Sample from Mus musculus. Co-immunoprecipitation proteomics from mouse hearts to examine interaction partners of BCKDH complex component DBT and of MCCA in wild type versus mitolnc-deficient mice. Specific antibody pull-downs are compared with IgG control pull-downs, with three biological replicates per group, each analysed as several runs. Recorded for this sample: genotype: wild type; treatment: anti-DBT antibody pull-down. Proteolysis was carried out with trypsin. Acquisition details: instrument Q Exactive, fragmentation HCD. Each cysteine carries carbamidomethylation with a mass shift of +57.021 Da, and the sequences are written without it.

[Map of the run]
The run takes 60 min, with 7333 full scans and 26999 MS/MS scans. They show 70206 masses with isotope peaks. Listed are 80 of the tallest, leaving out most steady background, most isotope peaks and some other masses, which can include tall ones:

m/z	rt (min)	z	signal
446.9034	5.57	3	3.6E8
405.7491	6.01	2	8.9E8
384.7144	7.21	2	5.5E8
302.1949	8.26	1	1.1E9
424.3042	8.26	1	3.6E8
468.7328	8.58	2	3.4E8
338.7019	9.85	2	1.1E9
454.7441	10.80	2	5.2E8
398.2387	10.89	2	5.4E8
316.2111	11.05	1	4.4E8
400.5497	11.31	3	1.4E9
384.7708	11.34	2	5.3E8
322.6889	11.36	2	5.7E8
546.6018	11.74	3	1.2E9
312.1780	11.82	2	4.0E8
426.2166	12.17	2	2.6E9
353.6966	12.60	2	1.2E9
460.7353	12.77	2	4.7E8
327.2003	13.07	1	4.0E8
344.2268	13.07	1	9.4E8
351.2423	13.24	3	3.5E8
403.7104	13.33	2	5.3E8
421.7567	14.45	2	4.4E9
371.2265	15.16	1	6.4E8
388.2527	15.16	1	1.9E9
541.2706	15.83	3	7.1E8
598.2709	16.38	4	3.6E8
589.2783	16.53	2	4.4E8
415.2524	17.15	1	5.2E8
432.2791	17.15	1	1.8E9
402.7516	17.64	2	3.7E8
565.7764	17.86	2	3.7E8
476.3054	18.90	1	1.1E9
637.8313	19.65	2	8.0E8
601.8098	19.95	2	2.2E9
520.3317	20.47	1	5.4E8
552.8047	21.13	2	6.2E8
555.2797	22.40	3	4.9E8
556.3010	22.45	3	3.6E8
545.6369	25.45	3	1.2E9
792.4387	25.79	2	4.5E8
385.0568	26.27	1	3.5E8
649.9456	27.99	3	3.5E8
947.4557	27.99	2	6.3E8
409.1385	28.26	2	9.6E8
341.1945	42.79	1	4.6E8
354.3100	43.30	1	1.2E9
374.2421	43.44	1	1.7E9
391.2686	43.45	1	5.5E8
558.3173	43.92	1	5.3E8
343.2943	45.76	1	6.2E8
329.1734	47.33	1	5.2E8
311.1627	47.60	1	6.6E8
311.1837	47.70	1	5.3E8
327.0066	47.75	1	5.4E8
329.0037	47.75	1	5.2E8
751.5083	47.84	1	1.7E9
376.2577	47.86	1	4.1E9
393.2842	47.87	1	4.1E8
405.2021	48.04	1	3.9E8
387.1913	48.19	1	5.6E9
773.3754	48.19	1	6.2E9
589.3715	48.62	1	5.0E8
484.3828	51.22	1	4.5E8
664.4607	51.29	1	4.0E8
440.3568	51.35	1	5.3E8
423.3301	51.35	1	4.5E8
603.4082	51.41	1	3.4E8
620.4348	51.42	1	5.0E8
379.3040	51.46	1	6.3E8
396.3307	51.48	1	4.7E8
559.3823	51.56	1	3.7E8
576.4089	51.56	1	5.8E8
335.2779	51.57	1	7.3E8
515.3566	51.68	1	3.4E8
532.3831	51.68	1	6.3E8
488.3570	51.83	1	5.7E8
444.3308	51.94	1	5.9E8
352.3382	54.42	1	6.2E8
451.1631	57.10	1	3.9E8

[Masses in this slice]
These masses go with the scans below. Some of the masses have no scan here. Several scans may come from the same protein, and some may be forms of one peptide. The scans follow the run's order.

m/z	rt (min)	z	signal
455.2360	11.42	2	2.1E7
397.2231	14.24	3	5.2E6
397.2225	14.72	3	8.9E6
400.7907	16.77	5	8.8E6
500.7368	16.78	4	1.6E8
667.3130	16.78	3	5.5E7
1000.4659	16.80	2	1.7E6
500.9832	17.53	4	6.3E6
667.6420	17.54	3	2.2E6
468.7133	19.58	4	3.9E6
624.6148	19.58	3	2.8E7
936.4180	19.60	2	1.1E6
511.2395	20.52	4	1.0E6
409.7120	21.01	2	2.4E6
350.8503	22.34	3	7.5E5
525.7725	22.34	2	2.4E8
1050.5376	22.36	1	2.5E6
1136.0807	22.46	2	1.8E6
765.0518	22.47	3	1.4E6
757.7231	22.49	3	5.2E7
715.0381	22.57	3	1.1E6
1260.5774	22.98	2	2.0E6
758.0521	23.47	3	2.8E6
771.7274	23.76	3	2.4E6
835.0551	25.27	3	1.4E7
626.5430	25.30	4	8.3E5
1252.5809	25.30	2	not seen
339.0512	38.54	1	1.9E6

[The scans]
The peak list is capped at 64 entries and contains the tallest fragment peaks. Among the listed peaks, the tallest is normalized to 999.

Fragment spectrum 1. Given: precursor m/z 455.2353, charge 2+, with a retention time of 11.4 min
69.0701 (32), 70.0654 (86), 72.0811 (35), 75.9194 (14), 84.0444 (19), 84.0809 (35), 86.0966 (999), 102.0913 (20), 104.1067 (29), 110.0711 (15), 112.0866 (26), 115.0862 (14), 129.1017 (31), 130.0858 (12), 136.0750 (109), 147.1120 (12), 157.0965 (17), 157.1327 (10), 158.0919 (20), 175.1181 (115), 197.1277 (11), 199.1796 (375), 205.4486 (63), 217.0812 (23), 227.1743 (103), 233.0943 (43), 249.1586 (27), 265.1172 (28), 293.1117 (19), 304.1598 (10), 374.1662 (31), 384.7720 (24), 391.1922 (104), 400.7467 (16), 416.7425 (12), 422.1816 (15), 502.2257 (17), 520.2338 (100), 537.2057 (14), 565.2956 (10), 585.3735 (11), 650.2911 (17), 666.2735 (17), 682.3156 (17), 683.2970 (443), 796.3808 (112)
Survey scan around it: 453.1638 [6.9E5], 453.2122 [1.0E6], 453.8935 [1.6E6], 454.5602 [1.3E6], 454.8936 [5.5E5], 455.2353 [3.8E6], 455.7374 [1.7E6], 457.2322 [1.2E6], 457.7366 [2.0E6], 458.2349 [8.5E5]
Leading candidate: ILYESQ[Deamidated]R (prob. 99%)
Fragment matches: 175.1181: y1, 304.1598: y2, 391.1922: y3, 520.2338: y4, 683.2970: y5, 796.3808: y6, 227.1743: b2, 158.0919: y1-NH3, 374.1662: y3-NH3, 502.2257: y4-H2O, 666.2735: y5-NH3, 199.1796: a2, 217.0812: internal ES, 265.1172: internal YE-CO, 293.1117: internal YE, 84.0444: imm(E-H2O), 86.0966: imm(L/I), 112.0866: imm(R-NH3), 136.0750: imm(Y)

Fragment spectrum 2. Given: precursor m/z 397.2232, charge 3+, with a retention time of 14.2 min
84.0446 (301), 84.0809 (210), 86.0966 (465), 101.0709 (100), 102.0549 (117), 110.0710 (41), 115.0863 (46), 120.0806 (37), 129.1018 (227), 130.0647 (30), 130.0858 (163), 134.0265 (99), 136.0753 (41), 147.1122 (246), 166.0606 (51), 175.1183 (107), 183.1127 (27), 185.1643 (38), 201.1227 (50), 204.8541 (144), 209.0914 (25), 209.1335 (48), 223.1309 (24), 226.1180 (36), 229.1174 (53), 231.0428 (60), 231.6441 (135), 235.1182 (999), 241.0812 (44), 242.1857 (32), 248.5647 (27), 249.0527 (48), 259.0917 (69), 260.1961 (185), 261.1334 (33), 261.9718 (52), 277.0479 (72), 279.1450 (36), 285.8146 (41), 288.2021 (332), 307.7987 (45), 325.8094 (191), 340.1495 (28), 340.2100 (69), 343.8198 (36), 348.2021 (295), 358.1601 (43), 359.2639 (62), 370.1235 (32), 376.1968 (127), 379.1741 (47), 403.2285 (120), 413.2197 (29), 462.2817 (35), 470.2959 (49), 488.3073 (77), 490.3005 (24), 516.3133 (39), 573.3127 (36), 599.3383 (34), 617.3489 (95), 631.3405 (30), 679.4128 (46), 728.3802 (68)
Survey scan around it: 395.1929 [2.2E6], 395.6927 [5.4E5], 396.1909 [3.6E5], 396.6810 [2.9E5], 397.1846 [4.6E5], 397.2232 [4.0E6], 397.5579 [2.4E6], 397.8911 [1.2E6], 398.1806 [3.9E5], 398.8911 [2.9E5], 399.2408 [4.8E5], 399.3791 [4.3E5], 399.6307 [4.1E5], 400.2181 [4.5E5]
Leading candidate: PHLPQEEVLK (prob. 99%)
Fragment matches: 147.1122: y1, 260.1961: y2, 359.2639: y3, 488.3073: y4, 617.3489: y5, 235.1182: b2, 348.2021: b3, 223.1309: b4 2+, 573.3127: b5, 129.1018: y1-H2O, 130.0858: y1-NH3, 242.1857: y2-H2O, 470.2959: y4-H2O, 599.3383: y5-H2O, 728.3802: y6-NH3, 413.2197: y7-NH3 2+, 201.1227: internal EV-CO, 226.1180: internal PQ, 229.1174: internal EV, 241.0812: internal EE-H2O, 259.0917: internal EE, 340.1495: internal EEV-H2O, 358.1601: internal EEV, 84.0446: imm(E-H2O), 84.0809: imm(K-NH3), 86.0966: imm(L/I), 101.0709: imm(Q), 102.0549: imm(E), 110.0710: imm(H)

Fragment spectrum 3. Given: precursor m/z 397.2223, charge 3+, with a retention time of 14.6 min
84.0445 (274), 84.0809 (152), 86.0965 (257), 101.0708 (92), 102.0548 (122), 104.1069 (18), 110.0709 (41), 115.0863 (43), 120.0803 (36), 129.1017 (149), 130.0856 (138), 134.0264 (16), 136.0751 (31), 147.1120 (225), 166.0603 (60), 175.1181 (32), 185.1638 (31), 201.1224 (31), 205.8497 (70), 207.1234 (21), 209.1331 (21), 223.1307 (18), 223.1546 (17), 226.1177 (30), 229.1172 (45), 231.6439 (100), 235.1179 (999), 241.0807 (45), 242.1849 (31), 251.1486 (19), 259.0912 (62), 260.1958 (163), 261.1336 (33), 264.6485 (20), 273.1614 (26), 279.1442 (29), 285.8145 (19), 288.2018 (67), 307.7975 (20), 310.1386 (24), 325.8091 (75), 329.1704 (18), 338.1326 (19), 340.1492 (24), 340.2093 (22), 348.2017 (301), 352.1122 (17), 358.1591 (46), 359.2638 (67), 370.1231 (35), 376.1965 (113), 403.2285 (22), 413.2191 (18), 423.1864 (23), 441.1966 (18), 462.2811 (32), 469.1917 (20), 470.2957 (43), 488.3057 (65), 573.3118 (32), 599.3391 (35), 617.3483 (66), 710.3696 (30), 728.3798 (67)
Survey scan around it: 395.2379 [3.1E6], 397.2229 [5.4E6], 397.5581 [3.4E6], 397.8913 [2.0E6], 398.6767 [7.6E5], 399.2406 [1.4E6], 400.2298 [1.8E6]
Same precursor as scan 2 and at about the same time. The peaks in common include scan 2's b3, b4 2+, b5, y1, y2, y3, y4 and y5.
Leading candidate: PHLPQEEVLK (prob. 99%)
Fragment matches: 147.1120: y1, 260.1958: y2, 359.2638: y3, 488.3057: y4, 617.3483: y5, 235.1179: b2, 348.2017: b3, 223.1307: b4 2+, 573.3118: b5, 129.1017: y1-H2O, 130.0856: y1-NH3, 242.1849: y2-H2O, 470.2957: y4-H2O, 599.3391: y5-H2O, 728.3798: y6-NH3, 413.2191: y7-NH3 2+, 207.1234: a2, 201.1224: internal EV-CO, 223.1546: internal HL-CO, 226.1177: internal PQ, 229.1172: internal EV, 241.0807: internal EE-H2O, 251.1486: internal HL, 259.0912: internal EE, 340.1492: internal EEV-H2O, 358.1591: internal EEV, 84.0445: imm(E-H2O), 84.0809: imm(K-NH3), 86.0965: imm(L/I), 101.0708: imm(Q), 102.0548: imm(E), 110.0709: imm(H)

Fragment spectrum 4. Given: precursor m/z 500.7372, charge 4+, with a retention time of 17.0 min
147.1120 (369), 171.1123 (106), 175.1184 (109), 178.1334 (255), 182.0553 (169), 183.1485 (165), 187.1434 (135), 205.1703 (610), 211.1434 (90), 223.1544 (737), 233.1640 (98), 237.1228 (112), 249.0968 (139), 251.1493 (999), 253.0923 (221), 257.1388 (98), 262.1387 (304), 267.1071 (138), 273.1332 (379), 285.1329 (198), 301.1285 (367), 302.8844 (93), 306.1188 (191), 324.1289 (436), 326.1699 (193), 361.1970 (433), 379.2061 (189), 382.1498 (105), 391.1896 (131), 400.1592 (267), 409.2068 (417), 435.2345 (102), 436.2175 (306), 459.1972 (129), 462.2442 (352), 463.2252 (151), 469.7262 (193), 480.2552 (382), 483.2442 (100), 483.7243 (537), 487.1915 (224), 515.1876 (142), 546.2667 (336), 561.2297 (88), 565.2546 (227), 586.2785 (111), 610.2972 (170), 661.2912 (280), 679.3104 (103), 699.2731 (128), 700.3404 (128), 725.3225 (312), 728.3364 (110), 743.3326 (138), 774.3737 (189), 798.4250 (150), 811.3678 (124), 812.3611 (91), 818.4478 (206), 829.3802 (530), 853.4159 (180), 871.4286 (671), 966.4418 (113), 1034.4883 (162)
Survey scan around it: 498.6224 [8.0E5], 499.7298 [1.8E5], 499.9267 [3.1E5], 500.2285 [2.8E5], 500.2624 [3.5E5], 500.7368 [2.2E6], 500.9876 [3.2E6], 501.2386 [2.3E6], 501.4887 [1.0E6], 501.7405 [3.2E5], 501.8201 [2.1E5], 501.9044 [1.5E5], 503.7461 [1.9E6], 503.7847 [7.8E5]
Leading candidate: HLQTYGEHYPLDHFDK (prob. 99%)
Fragment matches: 147.1120: y1, 262.1387: y2, 409.2068: y3, 546.2667: y4, 661.2912: y5, 774.3737: y6, 871.4286: y7, 436.2175: y7 2+, 1034.4883: y8, 586.2785: y9 2+, 391.1896: y9 3+, 679.3104: y11 2+, 811.3678: y13 2+, 251.1493: b2, 379.2061: b3, 480.2552: b4, 700.3404: b6, 829.3802: b7, 966.4418: b8, 483.7243: b8 2+, 565.2546: b9 2+, 853.4159: y7-H2O, 361.1970: b3-H2O, 462.2442: b4-H2O, 463.2252: b4-NH3, 812.3611: b7-NH3, 223.1544: a2, 183.1485: internal PL-CO, 211.1434: internal PL, 249.0968: internal EH-H2O, 253.0923: internal DH, 257.1388: internal HF-CO, 267.1071: internal EH, 273.1332: internal HY-CO, 285.1329: internal HF, 301.1285: internal HY, 306.1188: internal GEH-H2O, 324.1289: internal GEH, 326.1699: internal PLD, 400.1592: internal DHF, 487.1915: internal YGEH, 515.1876: internal DHFD, 610.2972: internal PLDHF, 725.3225: internal PLDHFD

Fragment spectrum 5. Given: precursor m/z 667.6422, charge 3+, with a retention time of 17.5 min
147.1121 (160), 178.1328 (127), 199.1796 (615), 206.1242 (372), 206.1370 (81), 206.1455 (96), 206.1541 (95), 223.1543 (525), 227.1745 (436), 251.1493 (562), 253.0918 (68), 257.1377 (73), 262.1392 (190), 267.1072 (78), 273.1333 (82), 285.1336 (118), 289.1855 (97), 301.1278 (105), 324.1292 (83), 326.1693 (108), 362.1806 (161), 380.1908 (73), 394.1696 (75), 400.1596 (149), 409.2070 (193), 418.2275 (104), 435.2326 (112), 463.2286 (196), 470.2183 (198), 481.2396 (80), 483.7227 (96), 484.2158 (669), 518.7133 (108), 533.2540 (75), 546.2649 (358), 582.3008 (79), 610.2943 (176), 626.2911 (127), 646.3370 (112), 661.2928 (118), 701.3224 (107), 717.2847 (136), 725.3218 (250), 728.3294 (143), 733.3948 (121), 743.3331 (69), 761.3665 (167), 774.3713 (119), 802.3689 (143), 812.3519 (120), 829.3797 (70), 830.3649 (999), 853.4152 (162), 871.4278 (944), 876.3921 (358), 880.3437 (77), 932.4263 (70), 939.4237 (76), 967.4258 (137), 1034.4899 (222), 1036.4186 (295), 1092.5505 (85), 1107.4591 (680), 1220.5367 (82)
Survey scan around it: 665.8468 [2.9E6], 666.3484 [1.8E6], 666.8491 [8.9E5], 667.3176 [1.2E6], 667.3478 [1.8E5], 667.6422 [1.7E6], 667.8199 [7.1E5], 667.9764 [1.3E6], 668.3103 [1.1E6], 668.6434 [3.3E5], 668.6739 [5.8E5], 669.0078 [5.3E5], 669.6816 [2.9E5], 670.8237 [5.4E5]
Relative to scan 4, this peptide measures about 0.99 Da heavier. Shared peaks include scan 4's y1, y2, y3, y4, y5, y6, y7 and y8. Moved by the same mass: scan 4's b3 to 380.1908, b4 to 481.2396, b6 to 701.3224, b7 to 830.3649, b8 to 967.4258.
Leading candidate: HLQ[Deamidated]TYGEHYPLDHFDK (prob. 99%)
Fragment matches: 147.1121: y1, 262.1392: y2, 409.2070: y3, 546.2649: y4, 661.2928: y5, 774.3713: y6, 871.4278: y7, 1034.4899: y8, 932.4263: y15 2+, 251.1493: b2, 380.1908: b3, 481.2396: b4, 701.3224: b6, 830.3649: b7, 967.4258: b8, 484.2158: b8 2+, 728.3294: b12 2+, 853.4152: y7-H2O, 362.1806: b3-H2O, 463.2286: b4-H2O, 626.2911: b5-H2O, 812.3519: b7-H2O, 223.1543: a2, 802.3689: a7, 939.4237: a8, 253.0918: internal DH, 257.1377: internal HF-CO, 267.1072: internal EH, 273.1333: internal HY-CO, 285.1336: internal HF, 301.1278: internal HY, 324.1292: internal GEH, 326.1693: internal PLD, 400.1596: internal DHF, 610.2943: internal PLDHF, 725.3218: internal PLDHFD

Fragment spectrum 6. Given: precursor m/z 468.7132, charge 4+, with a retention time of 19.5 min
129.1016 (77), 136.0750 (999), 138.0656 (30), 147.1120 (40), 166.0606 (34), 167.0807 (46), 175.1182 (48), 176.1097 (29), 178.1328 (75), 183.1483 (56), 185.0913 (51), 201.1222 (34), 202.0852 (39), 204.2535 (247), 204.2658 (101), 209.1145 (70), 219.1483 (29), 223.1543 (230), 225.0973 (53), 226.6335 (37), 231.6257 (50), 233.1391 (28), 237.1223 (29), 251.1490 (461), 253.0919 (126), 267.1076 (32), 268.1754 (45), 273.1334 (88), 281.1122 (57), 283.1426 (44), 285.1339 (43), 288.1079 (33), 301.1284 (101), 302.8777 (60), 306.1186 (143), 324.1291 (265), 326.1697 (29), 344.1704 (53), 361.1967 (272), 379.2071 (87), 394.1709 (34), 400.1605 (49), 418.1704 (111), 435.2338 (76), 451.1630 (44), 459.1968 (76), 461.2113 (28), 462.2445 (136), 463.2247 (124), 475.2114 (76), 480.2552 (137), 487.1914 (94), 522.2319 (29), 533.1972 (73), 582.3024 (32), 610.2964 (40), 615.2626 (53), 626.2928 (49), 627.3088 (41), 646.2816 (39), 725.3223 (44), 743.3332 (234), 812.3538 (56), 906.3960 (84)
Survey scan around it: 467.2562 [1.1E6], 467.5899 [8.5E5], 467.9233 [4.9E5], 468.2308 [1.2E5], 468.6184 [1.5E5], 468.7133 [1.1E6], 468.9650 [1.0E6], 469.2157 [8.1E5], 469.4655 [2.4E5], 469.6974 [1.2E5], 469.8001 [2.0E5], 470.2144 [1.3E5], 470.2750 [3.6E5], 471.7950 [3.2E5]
Compared with scan 4, this peptide measures about 128.10 Da lighter. The peaks in common include scan 4's b2, b3 and b4. Shifted by that mass: that scan's y3 to 281.1122 (y2 here), y4 to 418.1704 (y3 here), y5 to 533.1972 (y4 here), y6 to 646.2816 (y5 here), y7 to 743.3332 (y6 here).
Leading candidate: HLQTYGEHYPLDHFD (prob. 99%)
Fragment matches: 281.1122: y2, 418.1704: y3, 533.1972: y4, 646.2816: y5, 743.3332: y6, 906.3960: y7, 522.2319: y8 2+, 615.2626: y10 2+, 251.1490: b2, 379.2071: b3, 480.2552: b4, 400.1605: y3-H2O, 725.3223: y6-H2O, 233.1391: b2-H2O, 361.1967: b3-H2O, 462.2445: b4-H2O, 463.2247: b4-NH3, 231.6257: b4-H2O 2+, 626.2928: b5-NH3, 812.3538: b7-NH3, 475.2114: b8-NH3 2+, 223.1543: a2, 225.0973: internal DH-CO, 253.0919: internal DH, 267.1076: internal EH, 273.1334: internal HY-CO, 285.1339: internal HF, 301.1284: internal HY, 306.1186: internal GEH-H2O, 324.1291: internal GEH, 326.1697: internal PLD, 487.1914: internal YGEH, 610.2964: internal PLDHF, 136.0750: imm(Y)

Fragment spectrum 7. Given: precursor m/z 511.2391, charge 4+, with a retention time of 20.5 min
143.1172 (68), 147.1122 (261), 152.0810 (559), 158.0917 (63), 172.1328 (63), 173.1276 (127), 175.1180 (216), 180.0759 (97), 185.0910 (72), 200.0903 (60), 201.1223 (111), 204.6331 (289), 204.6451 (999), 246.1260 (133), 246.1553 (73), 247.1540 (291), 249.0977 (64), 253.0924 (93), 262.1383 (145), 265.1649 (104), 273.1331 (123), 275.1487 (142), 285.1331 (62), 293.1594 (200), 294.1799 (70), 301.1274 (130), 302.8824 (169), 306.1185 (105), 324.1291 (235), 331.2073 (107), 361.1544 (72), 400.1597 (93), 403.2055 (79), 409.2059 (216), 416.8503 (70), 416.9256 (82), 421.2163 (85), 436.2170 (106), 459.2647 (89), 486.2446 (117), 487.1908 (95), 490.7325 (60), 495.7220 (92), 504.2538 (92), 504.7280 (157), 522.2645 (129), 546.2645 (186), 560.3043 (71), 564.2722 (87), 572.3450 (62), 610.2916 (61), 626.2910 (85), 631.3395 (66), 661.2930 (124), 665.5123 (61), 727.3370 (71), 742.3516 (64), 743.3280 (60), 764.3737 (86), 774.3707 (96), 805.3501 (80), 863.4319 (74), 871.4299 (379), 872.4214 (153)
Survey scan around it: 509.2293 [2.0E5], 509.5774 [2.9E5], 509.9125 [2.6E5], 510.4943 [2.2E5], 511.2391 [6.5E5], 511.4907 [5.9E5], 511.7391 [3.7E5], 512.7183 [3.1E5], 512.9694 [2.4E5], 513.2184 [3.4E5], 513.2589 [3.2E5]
Against scan 4, the neutral mass is about 42.01 Da heavier. Recurring here: that scan's y1, y2, y3, y4, y5, y6, y7 and y7 2+. Moved by the same mass, divided by the ion's charge: that scan's b2 to 293.1594, b3 to 421.2163, b4 to 522.2645, b6 to 742.3516, b8 2+ to 504.7280.
Leading candidate: [Acetyl]-HLQTYGEHYPLDHFDK (prob. 90%)
Fragment matches: 147.1122: y1, 262.1383: y2, 409.2059: y3, 546.2645: y4, 661.2930: y5, 774.3707: y6, 871.4299: y7, 436.2170: y7 2+, 180.0759: b1, 293.1594: b2, 421.2163: b3, 522.2645: b4, 742.3516: b6, 504.7280: b8 2+, 275.1487: b2-H2O, 403.2055: b3-H2O, 504.2538: b4-H2O, 495.7220: b8-H2O 2+, 152.0810: a1, 265.1649: a2, 306.1185: internal GEH-H2O, 324.1291: internal GEH, 400.1597: internal DHF, 487.1908: internal YGEH, 610.2916: internal PLDHF

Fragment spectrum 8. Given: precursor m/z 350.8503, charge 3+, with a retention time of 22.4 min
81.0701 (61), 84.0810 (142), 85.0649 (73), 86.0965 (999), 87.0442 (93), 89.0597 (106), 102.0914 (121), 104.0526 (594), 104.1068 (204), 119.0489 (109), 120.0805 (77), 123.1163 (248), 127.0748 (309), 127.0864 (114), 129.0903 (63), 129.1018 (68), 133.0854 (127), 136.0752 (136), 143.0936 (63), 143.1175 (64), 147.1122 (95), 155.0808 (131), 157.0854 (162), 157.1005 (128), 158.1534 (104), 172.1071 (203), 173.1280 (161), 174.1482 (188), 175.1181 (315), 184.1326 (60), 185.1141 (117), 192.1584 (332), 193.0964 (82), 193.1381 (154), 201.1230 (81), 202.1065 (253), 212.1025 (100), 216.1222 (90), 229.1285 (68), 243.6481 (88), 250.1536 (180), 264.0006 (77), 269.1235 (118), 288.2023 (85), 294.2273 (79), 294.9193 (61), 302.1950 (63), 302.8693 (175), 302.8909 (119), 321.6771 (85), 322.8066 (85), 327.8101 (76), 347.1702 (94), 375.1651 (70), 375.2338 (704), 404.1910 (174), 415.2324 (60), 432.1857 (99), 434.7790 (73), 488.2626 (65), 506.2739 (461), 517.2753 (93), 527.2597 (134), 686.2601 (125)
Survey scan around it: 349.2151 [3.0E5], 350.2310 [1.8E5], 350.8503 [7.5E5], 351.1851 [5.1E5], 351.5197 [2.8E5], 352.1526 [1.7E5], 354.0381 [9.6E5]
Leading candidate: GPGYGIMSIR (prob. 99%)
Fragment matches: 175.1181: y1, 288.2023: y2, 375.2338: y3, 506.2739: y4, 155.0808: b2, 212.1025: b3, 375.1651: b4, 432.1857: b5, 488.2626: y4-H2O, 527.2597: b6-H2O, 127.0864: a2, 347.1702: a4, 404.1910: a5, 86.0965: imm(L/I), 104.0526: imm(M), 136.0752: imm(Y)

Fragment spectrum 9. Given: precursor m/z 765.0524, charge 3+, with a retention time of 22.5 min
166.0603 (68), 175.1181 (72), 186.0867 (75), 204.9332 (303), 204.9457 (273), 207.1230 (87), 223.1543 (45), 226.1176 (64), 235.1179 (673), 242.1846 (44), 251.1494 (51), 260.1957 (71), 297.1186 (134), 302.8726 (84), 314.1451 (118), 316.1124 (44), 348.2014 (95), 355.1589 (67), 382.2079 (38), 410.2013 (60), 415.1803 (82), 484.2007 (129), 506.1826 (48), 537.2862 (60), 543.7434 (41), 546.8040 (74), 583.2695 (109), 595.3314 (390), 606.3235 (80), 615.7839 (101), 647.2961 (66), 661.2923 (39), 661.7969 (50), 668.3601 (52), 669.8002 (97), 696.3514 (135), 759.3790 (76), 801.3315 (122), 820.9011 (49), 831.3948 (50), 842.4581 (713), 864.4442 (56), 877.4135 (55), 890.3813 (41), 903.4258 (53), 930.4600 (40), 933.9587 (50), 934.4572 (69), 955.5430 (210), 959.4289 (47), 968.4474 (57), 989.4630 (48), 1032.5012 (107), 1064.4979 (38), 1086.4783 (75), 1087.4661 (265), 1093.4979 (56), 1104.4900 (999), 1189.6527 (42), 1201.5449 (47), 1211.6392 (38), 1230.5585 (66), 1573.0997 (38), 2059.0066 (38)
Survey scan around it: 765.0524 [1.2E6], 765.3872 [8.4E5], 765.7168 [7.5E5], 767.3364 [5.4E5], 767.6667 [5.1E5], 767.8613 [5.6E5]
Leading candidate: QGQIINPSEDPHLPQEEVLK with a sodium ion in place of a proton (+21.982 Da); the site is not settled (prob. 90%)
Fragment matches: 260.1957: y2, 842.4581: y7, 955.5430: y8, 546.8040: y9 2+, 1189.6527: y10, 595.3314: y10 2+, 877.4135: y15 2+, 933.9587: y16 2+, 186.0867: b2, 314.1451: b3, 989.4630: b9, 1104.4900: b10, 1201.5449: b11, 669.8002: b12 2+, 903.4258: b16 2+, 242.1846: y2-H2O, 297.1186: b3-NH3, 410.2013: b4-NH3, 1086.4783: b10-H2O, 1087.4661: b10-NH3, 661.2923: b12-NH3 2+, 959.4289: b17-NH3 2+, 759.3790: precursor-NH3 3+, 207.1230: internal PH-CO, 223.1543: internal HL-CO, 226.1176: internal PQ, 235.1179: internal PH, 251.1494: internal HL, 348.2014: internal PHL, 355.1589: internal PQE, 484.2007: internal PQEE, 583.2695: internal PQEEV, 696.3514: internal PQEEVL, 661.7969: b12-NH3 2+ 13C, 934.4572: y16 2+ 13C

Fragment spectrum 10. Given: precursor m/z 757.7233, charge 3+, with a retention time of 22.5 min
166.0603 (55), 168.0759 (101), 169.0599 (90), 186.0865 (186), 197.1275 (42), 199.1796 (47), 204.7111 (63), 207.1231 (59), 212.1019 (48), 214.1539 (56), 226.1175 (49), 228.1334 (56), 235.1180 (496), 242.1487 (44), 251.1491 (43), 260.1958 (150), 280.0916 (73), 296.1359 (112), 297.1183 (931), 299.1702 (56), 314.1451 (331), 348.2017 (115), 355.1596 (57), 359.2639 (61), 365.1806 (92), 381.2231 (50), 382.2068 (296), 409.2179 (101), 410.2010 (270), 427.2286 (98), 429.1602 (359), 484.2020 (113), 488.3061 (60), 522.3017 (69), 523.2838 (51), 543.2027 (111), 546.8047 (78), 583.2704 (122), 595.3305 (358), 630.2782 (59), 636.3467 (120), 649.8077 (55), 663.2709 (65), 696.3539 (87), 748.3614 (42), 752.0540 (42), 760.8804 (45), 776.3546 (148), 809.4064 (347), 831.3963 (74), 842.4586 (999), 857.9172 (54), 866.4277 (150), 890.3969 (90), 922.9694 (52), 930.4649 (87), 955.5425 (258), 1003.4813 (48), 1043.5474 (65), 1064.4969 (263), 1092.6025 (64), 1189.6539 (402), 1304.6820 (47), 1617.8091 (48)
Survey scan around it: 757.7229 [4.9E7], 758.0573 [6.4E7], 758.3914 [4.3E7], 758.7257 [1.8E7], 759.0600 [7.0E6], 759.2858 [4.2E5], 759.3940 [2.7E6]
Against scan 9, the neutral mass is about 21.99 Da lighter. Recurring here: scan 9's b2, b3, y2, y7, y8, y9 2+, y10 and y10 2+. Moved by the same mass, divided by the ion's charge: that scan's y15 2+ to 866.4277, y16 2+ to 922.9694.
Leading candidate: QGQIINPSEDPHLPQEEVLK (prob. 99%)
Fragment matches: 260.1958: y2, 359.2639: y3, 488.3061: y4, 842.4586: y7, 955.5425: y8, 1092.6025: y9, 546.8047: y9 2+, 1189.6539: y10, 595.3305: y10 2+, 1304.6820: y11, 760.8804: y13 2+, 1617.8091: y14, 809.4064: y14 2+, 866.4277: y15 2+, 922.9694: y16 2+, 1043.5474: y18 2+, 186.0865: b2, 314.1451: b3, 427.2286: b4, 857.9172: y15-NH3 2+, 168.0759: b2-H2O, 169.0599: b2-NH3, 296.1359: b3-H2O, 297.1183: b3-NH3, 409.2179: b4-H2O, 410.2010: b4-NH3, 522.3017: b5-H2O, 523.2838: b5-NH3, 636.3467: b6-H2O, 1064.4969: b10-H2O, 649.8077: b12-H2O 2+, 752.0540: precursor-NH3 3+, 207.1231: internal PH-CO, 212.1019: internal NP, 214.1539: internal QI-CO, 226.1175: internal PQ, 228.1334: internal IN, 235.1180: internal PH, 242.1487: internal QI, 251.1491: internal HL, 299.1702: internal GQI, 348.2017: internal PHL, 355.1596: internal PQE, 429.1602: internal PSED, 484.2020: internal PQEE, 583.2704: internal PQEEV, 663.2709: internal PSEDPH, 696.3539: internal PQEEVL

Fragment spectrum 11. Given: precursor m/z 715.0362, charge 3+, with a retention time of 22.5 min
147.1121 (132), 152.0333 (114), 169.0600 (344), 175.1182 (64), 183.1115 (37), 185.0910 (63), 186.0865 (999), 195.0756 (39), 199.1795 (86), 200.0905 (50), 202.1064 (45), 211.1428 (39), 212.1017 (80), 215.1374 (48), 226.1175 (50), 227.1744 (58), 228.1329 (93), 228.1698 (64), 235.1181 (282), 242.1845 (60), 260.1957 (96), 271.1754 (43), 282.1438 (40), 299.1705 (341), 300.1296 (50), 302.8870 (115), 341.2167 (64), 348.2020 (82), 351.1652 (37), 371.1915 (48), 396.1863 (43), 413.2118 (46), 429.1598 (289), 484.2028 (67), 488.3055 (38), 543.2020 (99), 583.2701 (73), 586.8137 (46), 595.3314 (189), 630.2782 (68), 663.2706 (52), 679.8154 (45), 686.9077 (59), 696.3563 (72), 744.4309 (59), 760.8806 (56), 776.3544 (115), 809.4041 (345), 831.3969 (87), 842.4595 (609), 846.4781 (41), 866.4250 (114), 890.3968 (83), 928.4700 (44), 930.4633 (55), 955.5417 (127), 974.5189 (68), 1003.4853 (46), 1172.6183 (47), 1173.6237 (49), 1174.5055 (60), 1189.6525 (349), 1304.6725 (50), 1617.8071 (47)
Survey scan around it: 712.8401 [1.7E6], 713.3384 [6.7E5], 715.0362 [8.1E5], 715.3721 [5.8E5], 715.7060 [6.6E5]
Compared with scan 10, the neutral mass is about 128.06 Da lighter. Recurring here: scan 10's y8, y10, y10 2+, y11, y13 2+, y14, y14 2+ and y15 2+. Moved by the same mass: scan 10's b3 to 186.0865 (b2 here), b4 to 299.1705 (b3 here).
Leading candidate: GQIINPSEDPHLPQEEVLK (prob. 99%)
Fragment matches: 147.1121: y1, 260.1957: y2, 488.3055: y4, 842.4595: y7, 955.5417: y8, 1189.6525: y10, 595.3314: y10 2+, 1304.6725: y11, 760.8806: y13 2+, 1617.8071: y14, 809.4041: y14 2+, 866.4250: y15 2+, 186.0865: b2, 299.1705: b3, 242.1845: y2-H2O, 1172.6183: y10-NH3, 586.8137: y10-NH3 2+, 169.0600: b2-NH3, 282.1438: b3-NH3, 271.1754: a3, 185.0910: internal PS, 199.1795: internal II-CO, 211.1428: internal LP, 212.1017: internal NP, 226.1175: internal PQ, 227.1744: internal II, 228.1329: internal IN, 235.1181: internal PH, 341.2167: internal IIN, 348.2020: internal PHL, 429.1598: internal PSED, 484.2028: internal PQEE, 583.2701: internal PQEEV, 663.2706: internal PSEDPH, 696.3563: internal PQEEVL, 1173.6237: y10-NH3 13C

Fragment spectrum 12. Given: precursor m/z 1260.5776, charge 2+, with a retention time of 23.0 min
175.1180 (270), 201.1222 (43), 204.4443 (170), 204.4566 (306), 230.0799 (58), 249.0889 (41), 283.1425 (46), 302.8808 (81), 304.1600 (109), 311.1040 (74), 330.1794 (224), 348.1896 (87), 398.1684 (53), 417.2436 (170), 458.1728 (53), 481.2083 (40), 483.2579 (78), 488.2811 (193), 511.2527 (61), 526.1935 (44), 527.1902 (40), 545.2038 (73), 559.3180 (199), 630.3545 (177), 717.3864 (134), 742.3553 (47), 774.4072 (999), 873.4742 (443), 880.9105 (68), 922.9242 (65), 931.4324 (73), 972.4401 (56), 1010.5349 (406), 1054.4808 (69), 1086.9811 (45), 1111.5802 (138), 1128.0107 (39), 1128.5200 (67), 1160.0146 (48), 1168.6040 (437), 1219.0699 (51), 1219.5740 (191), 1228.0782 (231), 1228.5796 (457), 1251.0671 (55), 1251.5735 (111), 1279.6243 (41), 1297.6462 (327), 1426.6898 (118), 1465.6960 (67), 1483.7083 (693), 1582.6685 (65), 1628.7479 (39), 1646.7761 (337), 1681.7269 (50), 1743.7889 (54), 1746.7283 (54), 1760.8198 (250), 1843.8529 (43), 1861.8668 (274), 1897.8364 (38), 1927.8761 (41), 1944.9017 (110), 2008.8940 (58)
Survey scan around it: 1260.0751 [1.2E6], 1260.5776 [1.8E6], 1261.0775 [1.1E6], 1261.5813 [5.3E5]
Leading candidate: ISFYM[Oxidation]TNYGEEGTHVGSAAALER with an M+1 precursor (prob. 99%)
Fragment matches: 175.1180: y1, 304.1600: y2, 417.2436: y3, 488.2811: y4, 559.3180: y5, 630.3545: y6, 717.3864: y7, 774.4072: y8, 873.4742: y9, 1010.5349: y10, 1111.5802: y11, 1168.6040: y12, 1297.6462: y13, 1426.6898: y14, 1483.7083: y15, 742.3553: y15 2+, 1646.7761: y16, 1760.8198: y17, 880.9105: y17 2+, 1861.8668: y18, 931.4324: y18 2+, 2008.8940: y19, 1160.0146: y21 2+, 201.1222: b2, 348.1896: b3, 511.2527: b4, 1279.6243: y13-H2O, 1465.6960: y15-H2O, 1628.7479: y16-H2O, 1743.7889: y17-NH3, 1843.8529: y18-H2O, 922.9242: y18-NH3 2+, 1944.9017: y19-CH4SO, 1128.0107: y21-CH4SO 2+, 330.1794: b3-H2O, 972.4401: b8-CH4SO, 1582.6685: b14-CH4SO, 483.2579: a4, 1228.0782: precursor-CH4SO 2+, 1251.0671: precursor-H2O 2+, 249.0889: internal M[Oxidation]T, 311.1040: internal YM[Oxidation], 398.1684: internal SFY, 458.1728: internal FYM[Oxidation], 526.1935: internal YM[Oxidation]TN, 545.2038: internal SFYM[Oxidation], 1128.5200: y21-CH4SO 2+ 13C, 1228.5796: precursor-CH4SO 2+ 13C, 1251.5735: precursor-H2O 2+ 13C

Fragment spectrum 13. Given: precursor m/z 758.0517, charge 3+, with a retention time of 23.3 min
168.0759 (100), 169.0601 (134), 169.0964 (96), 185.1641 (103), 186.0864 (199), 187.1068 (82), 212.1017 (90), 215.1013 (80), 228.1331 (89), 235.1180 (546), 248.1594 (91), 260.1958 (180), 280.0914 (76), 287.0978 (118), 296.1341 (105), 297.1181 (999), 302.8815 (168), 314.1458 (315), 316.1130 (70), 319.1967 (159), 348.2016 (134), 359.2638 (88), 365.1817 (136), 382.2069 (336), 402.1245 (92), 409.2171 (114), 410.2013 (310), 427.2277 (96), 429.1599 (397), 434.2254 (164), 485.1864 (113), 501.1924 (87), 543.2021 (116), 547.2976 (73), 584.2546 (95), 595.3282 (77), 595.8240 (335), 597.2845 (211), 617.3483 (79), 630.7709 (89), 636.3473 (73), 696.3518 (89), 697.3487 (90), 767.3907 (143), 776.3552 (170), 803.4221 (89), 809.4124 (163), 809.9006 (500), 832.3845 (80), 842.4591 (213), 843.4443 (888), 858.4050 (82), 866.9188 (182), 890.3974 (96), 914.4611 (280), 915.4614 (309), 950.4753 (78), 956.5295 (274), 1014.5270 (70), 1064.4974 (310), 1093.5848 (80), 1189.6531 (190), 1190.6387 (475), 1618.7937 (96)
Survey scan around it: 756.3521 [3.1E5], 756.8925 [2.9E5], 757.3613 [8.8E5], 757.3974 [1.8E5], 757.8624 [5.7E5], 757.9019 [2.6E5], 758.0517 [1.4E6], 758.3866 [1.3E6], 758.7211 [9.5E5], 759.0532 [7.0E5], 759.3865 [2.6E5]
Compared with scan 10, the neutral mass is about 0.99 Da heavier. Recurring here: that scan's b2, b3, b4, y2 and y3. Shifted by that mass, divided by the ion's charge: scan 10's y7 to 843.4443, y8 to 956.5295, y9 to 1093.5848, y9 2+ to 547.2976, y10 to 1190.6387.
Leading candidate: QGQIINPSEDPHLPQ[Deamidated]EEVLK (prob. 95%)
Fragment matches: 260.1958: y2, 359.2638: y3, 617.3483: y5, 843.4443: y7, 956.5295: y8, 1093.5848: y9, 547.2976: y9 2+, 1190.6387: y10, 595.8240: y10 2+, 1618.7937: y14, 809.9006: y14 2+, 866.9188: y15 2+, 186.0864: b2, 314.1458: b3, 427.2277: b4, 365.1817: y6-NH3 2+, 858.4050: y15-NH3 2+, 914.4611: y16-H2O 2+, 168.0759: b2-H2O, 169.0601: b2-NH3, 296.1341: b3-H2O, 297.1181: b3-NH3, 409.2171: b4-H2O, 410.2013: b4-NH3, 636.3473: b6-H2O, 1064.4974: b10-H2O, 212.1017: internal NP, 228.1331: internal IN, 235.1180: internal PH, 348.2016: internal PHL, 429.1599: internal PSED, 485.1864: internal PQ[Deamidated]EE, 584.2546: internal PQ[Deamidated]EEV

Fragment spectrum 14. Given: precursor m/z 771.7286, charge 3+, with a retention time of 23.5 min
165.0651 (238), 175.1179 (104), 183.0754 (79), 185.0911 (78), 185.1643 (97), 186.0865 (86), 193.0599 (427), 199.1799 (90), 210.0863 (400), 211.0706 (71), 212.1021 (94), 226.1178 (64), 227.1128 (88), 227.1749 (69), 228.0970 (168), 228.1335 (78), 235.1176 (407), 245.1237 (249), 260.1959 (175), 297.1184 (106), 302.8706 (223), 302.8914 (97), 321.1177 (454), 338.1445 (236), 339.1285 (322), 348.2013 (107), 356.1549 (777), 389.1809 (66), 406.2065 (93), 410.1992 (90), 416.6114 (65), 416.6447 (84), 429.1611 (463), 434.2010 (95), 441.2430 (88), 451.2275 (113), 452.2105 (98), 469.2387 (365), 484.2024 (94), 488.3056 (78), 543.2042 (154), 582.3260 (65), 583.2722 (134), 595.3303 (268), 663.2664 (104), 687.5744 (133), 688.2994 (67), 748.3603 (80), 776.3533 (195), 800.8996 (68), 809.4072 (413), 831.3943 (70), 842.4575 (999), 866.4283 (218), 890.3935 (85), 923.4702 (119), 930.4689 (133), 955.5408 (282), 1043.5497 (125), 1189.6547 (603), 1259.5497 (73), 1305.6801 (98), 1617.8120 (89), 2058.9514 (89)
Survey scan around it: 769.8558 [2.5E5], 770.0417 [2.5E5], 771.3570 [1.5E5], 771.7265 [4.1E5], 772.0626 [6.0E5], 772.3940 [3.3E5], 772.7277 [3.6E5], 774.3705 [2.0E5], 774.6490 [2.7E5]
Compared with scan 10, the neutral mass is about 42.02 Da heavier. The peaks in common include that scan's y7, y8, y10, y10 2+, y14, y14 2+, y15 2+ and y18 2+. Shifted by that mass: that scan's b2 to 228.0970, b3 to 356.1549, b4 to 469.2387.
Leading candidate: [Acetyl]-QGQIINPSEDPHLPQEEVLK (prob. 60%)
Fragment matches: 260.1959: y2, 488.3056: y4, 842.4575: y7, 955.5408: y8, 1189.6547: y10, 595.3303: y10 2+, 1617.8120: y14, 809.4072: y14 2+, 866.4283: y15 2+, 1043.5497: y18 2+, 228.0970: b2, 356.1549: b3, 469.2387: b4, 582.3260: b5, 800.8996: y14-NH3 2+, 210.0863: b2-H2O, 211.0706: b2-NH3, 338.1445: b3-H2O, 339.1285: b3-NH3, 451.2275: b4-H2O, 452.2105: b4-NH3, 441.2430: a4, 185.0911: internal PS, 186.0865: internal GQ, 199.1799: internal II-CO, 212.1021: internal NP, 226.1178: internal PQ, 227.1749: internal II, 228.1335: internal IN, 235.1176: internal PH, 348.2013: internal PHL, 429.1611: internal PSED, 484.2024: internal PQEE, 583.2722: internal PQEEV, 663.2664: internal PSEDPH

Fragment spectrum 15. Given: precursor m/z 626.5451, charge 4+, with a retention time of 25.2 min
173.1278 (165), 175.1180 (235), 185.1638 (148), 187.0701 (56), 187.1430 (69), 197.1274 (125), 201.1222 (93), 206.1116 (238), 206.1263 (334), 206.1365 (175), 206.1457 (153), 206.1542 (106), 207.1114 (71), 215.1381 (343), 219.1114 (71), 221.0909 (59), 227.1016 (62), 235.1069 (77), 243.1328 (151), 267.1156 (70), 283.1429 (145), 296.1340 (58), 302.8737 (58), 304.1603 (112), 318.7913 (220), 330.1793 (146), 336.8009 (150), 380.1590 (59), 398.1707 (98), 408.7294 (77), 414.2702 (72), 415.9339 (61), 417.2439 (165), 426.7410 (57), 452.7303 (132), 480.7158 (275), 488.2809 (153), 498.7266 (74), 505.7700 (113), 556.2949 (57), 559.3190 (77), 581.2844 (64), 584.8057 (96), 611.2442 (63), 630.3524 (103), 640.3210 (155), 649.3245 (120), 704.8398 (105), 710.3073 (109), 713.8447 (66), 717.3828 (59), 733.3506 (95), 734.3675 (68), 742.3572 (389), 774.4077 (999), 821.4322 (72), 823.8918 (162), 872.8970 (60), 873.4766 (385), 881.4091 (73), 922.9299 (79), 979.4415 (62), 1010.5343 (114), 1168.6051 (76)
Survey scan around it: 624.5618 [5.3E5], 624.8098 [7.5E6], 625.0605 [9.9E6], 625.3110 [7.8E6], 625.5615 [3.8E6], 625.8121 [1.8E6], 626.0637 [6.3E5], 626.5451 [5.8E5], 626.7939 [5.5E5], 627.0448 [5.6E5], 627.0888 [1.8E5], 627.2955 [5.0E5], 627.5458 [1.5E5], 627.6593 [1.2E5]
Leading candidate: ISFYMTNYGEEGTHVGSAAALER (prob. 99%)
Fragment matches: 175.1180: y1, 304.1603: y2, 417.2439: y3, 488.2809: y4, 559.3190: y5, 630.3524: y6, 717.3828: y7, 774.4077: y8, 873.4766: y9, 1010.5343: y10, 505.7700: y10 2+, 556.2949: y11 2+, 1168.6051: y12, 584.8057: y12 2+, 649.3245: y13 2+, 713.8447: y14 2+, 742.3572: y15 2+, 823.8918: y16 2+, 201.1222: b2, 640.3210: y13-H2O 2+, 704.8398: y14-H2O 2+, 733.3506: y15-H2O 2+, 922.9299: y18-NH3 2+, 330.1793: b3-H2O, 173.1278: a2, 187.0701: internal GE, 207.1114: internal SF-CO, 215.1381: internal LE-CO, 221.0909: internal YG, 235.1069: internal SF, 243.1328: internal LE, 296.1340: internal GTH, 380.1590: internal SFY-H2O, 398.1707: internal SFY

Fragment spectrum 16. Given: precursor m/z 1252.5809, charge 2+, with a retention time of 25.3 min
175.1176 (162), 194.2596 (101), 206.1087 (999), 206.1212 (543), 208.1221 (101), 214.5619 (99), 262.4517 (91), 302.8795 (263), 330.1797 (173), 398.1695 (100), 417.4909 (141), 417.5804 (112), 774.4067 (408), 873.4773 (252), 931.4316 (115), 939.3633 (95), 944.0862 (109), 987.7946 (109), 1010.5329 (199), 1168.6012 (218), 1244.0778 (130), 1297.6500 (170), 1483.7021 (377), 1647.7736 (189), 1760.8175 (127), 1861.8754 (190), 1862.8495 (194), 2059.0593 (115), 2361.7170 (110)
Leading candidate: ISFYMTNYGEEGTHVGSAAALER with an M+1 precursor (prob. 90%)
Fragment matches: 175.1176: y1, 774.4067: y8, 873.4773: y9, 1010.5329: y10, 1168.6012: y12, 1297.6500: y13, 1483.7021: y15, 1760.8175: y17, 1861.8754: y18, 931.4316: y18 2+, 330.1797: b3-H2O, 398.1695: internal SFY

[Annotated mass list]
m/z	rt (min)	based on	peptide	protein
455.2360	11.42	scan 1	ILYESQ[Deamidated]R	Bckdha
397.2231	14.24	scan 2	PHLPQEEVLK	Bckdha
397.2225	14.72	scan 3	PHLPQEEVLK	Bckdha
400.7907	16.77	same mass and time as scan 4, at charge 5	HLQTYGEHYPLDHFDK	a variant or close relative of Bckdha
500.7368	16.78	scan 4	HLQTYGEHYPLDHFDK	a variant or close relative of Bckdha
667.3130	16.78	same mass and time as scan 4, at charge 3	HLQTYGEHYPLDHFDK	a variant or close relative of Bckdha
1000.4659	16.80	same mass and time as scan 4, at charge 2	HLQTYGEHYPLDHFDK	a variant or close relative of Bckdha
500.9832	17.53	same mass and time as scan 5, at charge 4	HLQ[Deamidated]TYGEHYPLDHFDK	a variant or close relative of Bckdha
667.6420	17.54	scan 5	HLQ[Deamidated]TYGEHYPLDHFDK	a variant or close relative of Bckdha
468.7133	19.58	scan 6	HLQTYGEHYPLDHFD	a variant or close relative of Bckdha
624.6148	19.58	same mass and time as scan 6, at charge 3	HLQTYGEHYPLDHFD	a variant or close relative of Bckdha
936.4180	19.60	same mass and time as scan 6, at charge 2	HLQTYGEHYPLDHFD	a variant or close relative of Bckdha
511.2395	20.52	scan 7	[Acetyl]-HLQTYGEHYPLDHFDK	a variant or close relative of Bckdha
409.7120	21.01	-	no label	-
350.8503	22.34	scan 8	GPGYGIMSIR	a variant or close relative of Bckdha
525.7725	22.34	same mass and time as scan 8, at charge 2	GPGYGIMSIR	a variant or close relative of Bckdha
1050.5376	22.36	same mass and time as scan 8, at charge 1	GPGYGIMSIR	a variant or close relative of Bckdha
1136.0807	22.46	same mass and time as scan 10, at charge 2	QGQIINPSEDPHLPQEEVLK	Bckdha
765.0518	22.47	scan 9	QGQIINPSEDPHLPQEEVLK plus a sodium ion in place of a proton (+21.982 Da), site not determined	Bckdha
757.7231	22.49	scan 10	QGQIINPSEDPHLPQEEVLK	Bckdha
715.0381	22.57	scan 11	GQIINPSEDPHLPQEEVLK	Bckdha
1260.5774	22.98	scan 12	ISFYM[Oxidation]TNYGEEGTHVGSAAALER with an M+1 precursor	Bckdha
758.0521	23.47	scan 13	QGQIINPSEDPHLPQ[Deamidated]EEVLK	Bckdha
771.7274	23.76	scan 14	[Acetyl]-QGQIINPSEDPHLPQEEVLK (uncertain)	Bckdha, if the peptide is right
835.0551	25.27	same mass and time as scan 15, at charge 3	ISFYMTNYGEEGTHVGSAAALER	Bckdha
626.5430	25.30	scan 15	ISFYMTNYGEEGTHVGSAAALER	Bckdha
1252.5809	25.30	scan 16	ISFYMTNYGEEGTHVGSAAALER with an M+1 precursor	Bckdha
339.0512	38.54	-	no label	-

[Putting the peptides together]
- Scans 1, 2, 3, 4, 5, 6, 7, 8, 9, 10, 11, 12, 13, 15 and 16: 8 peptides of 2-oxoisovalerate dehydrogenase subunit alpha, mitochondrial (Bckdha, P50136) or of its close relatives. Scan 14 may belong here too.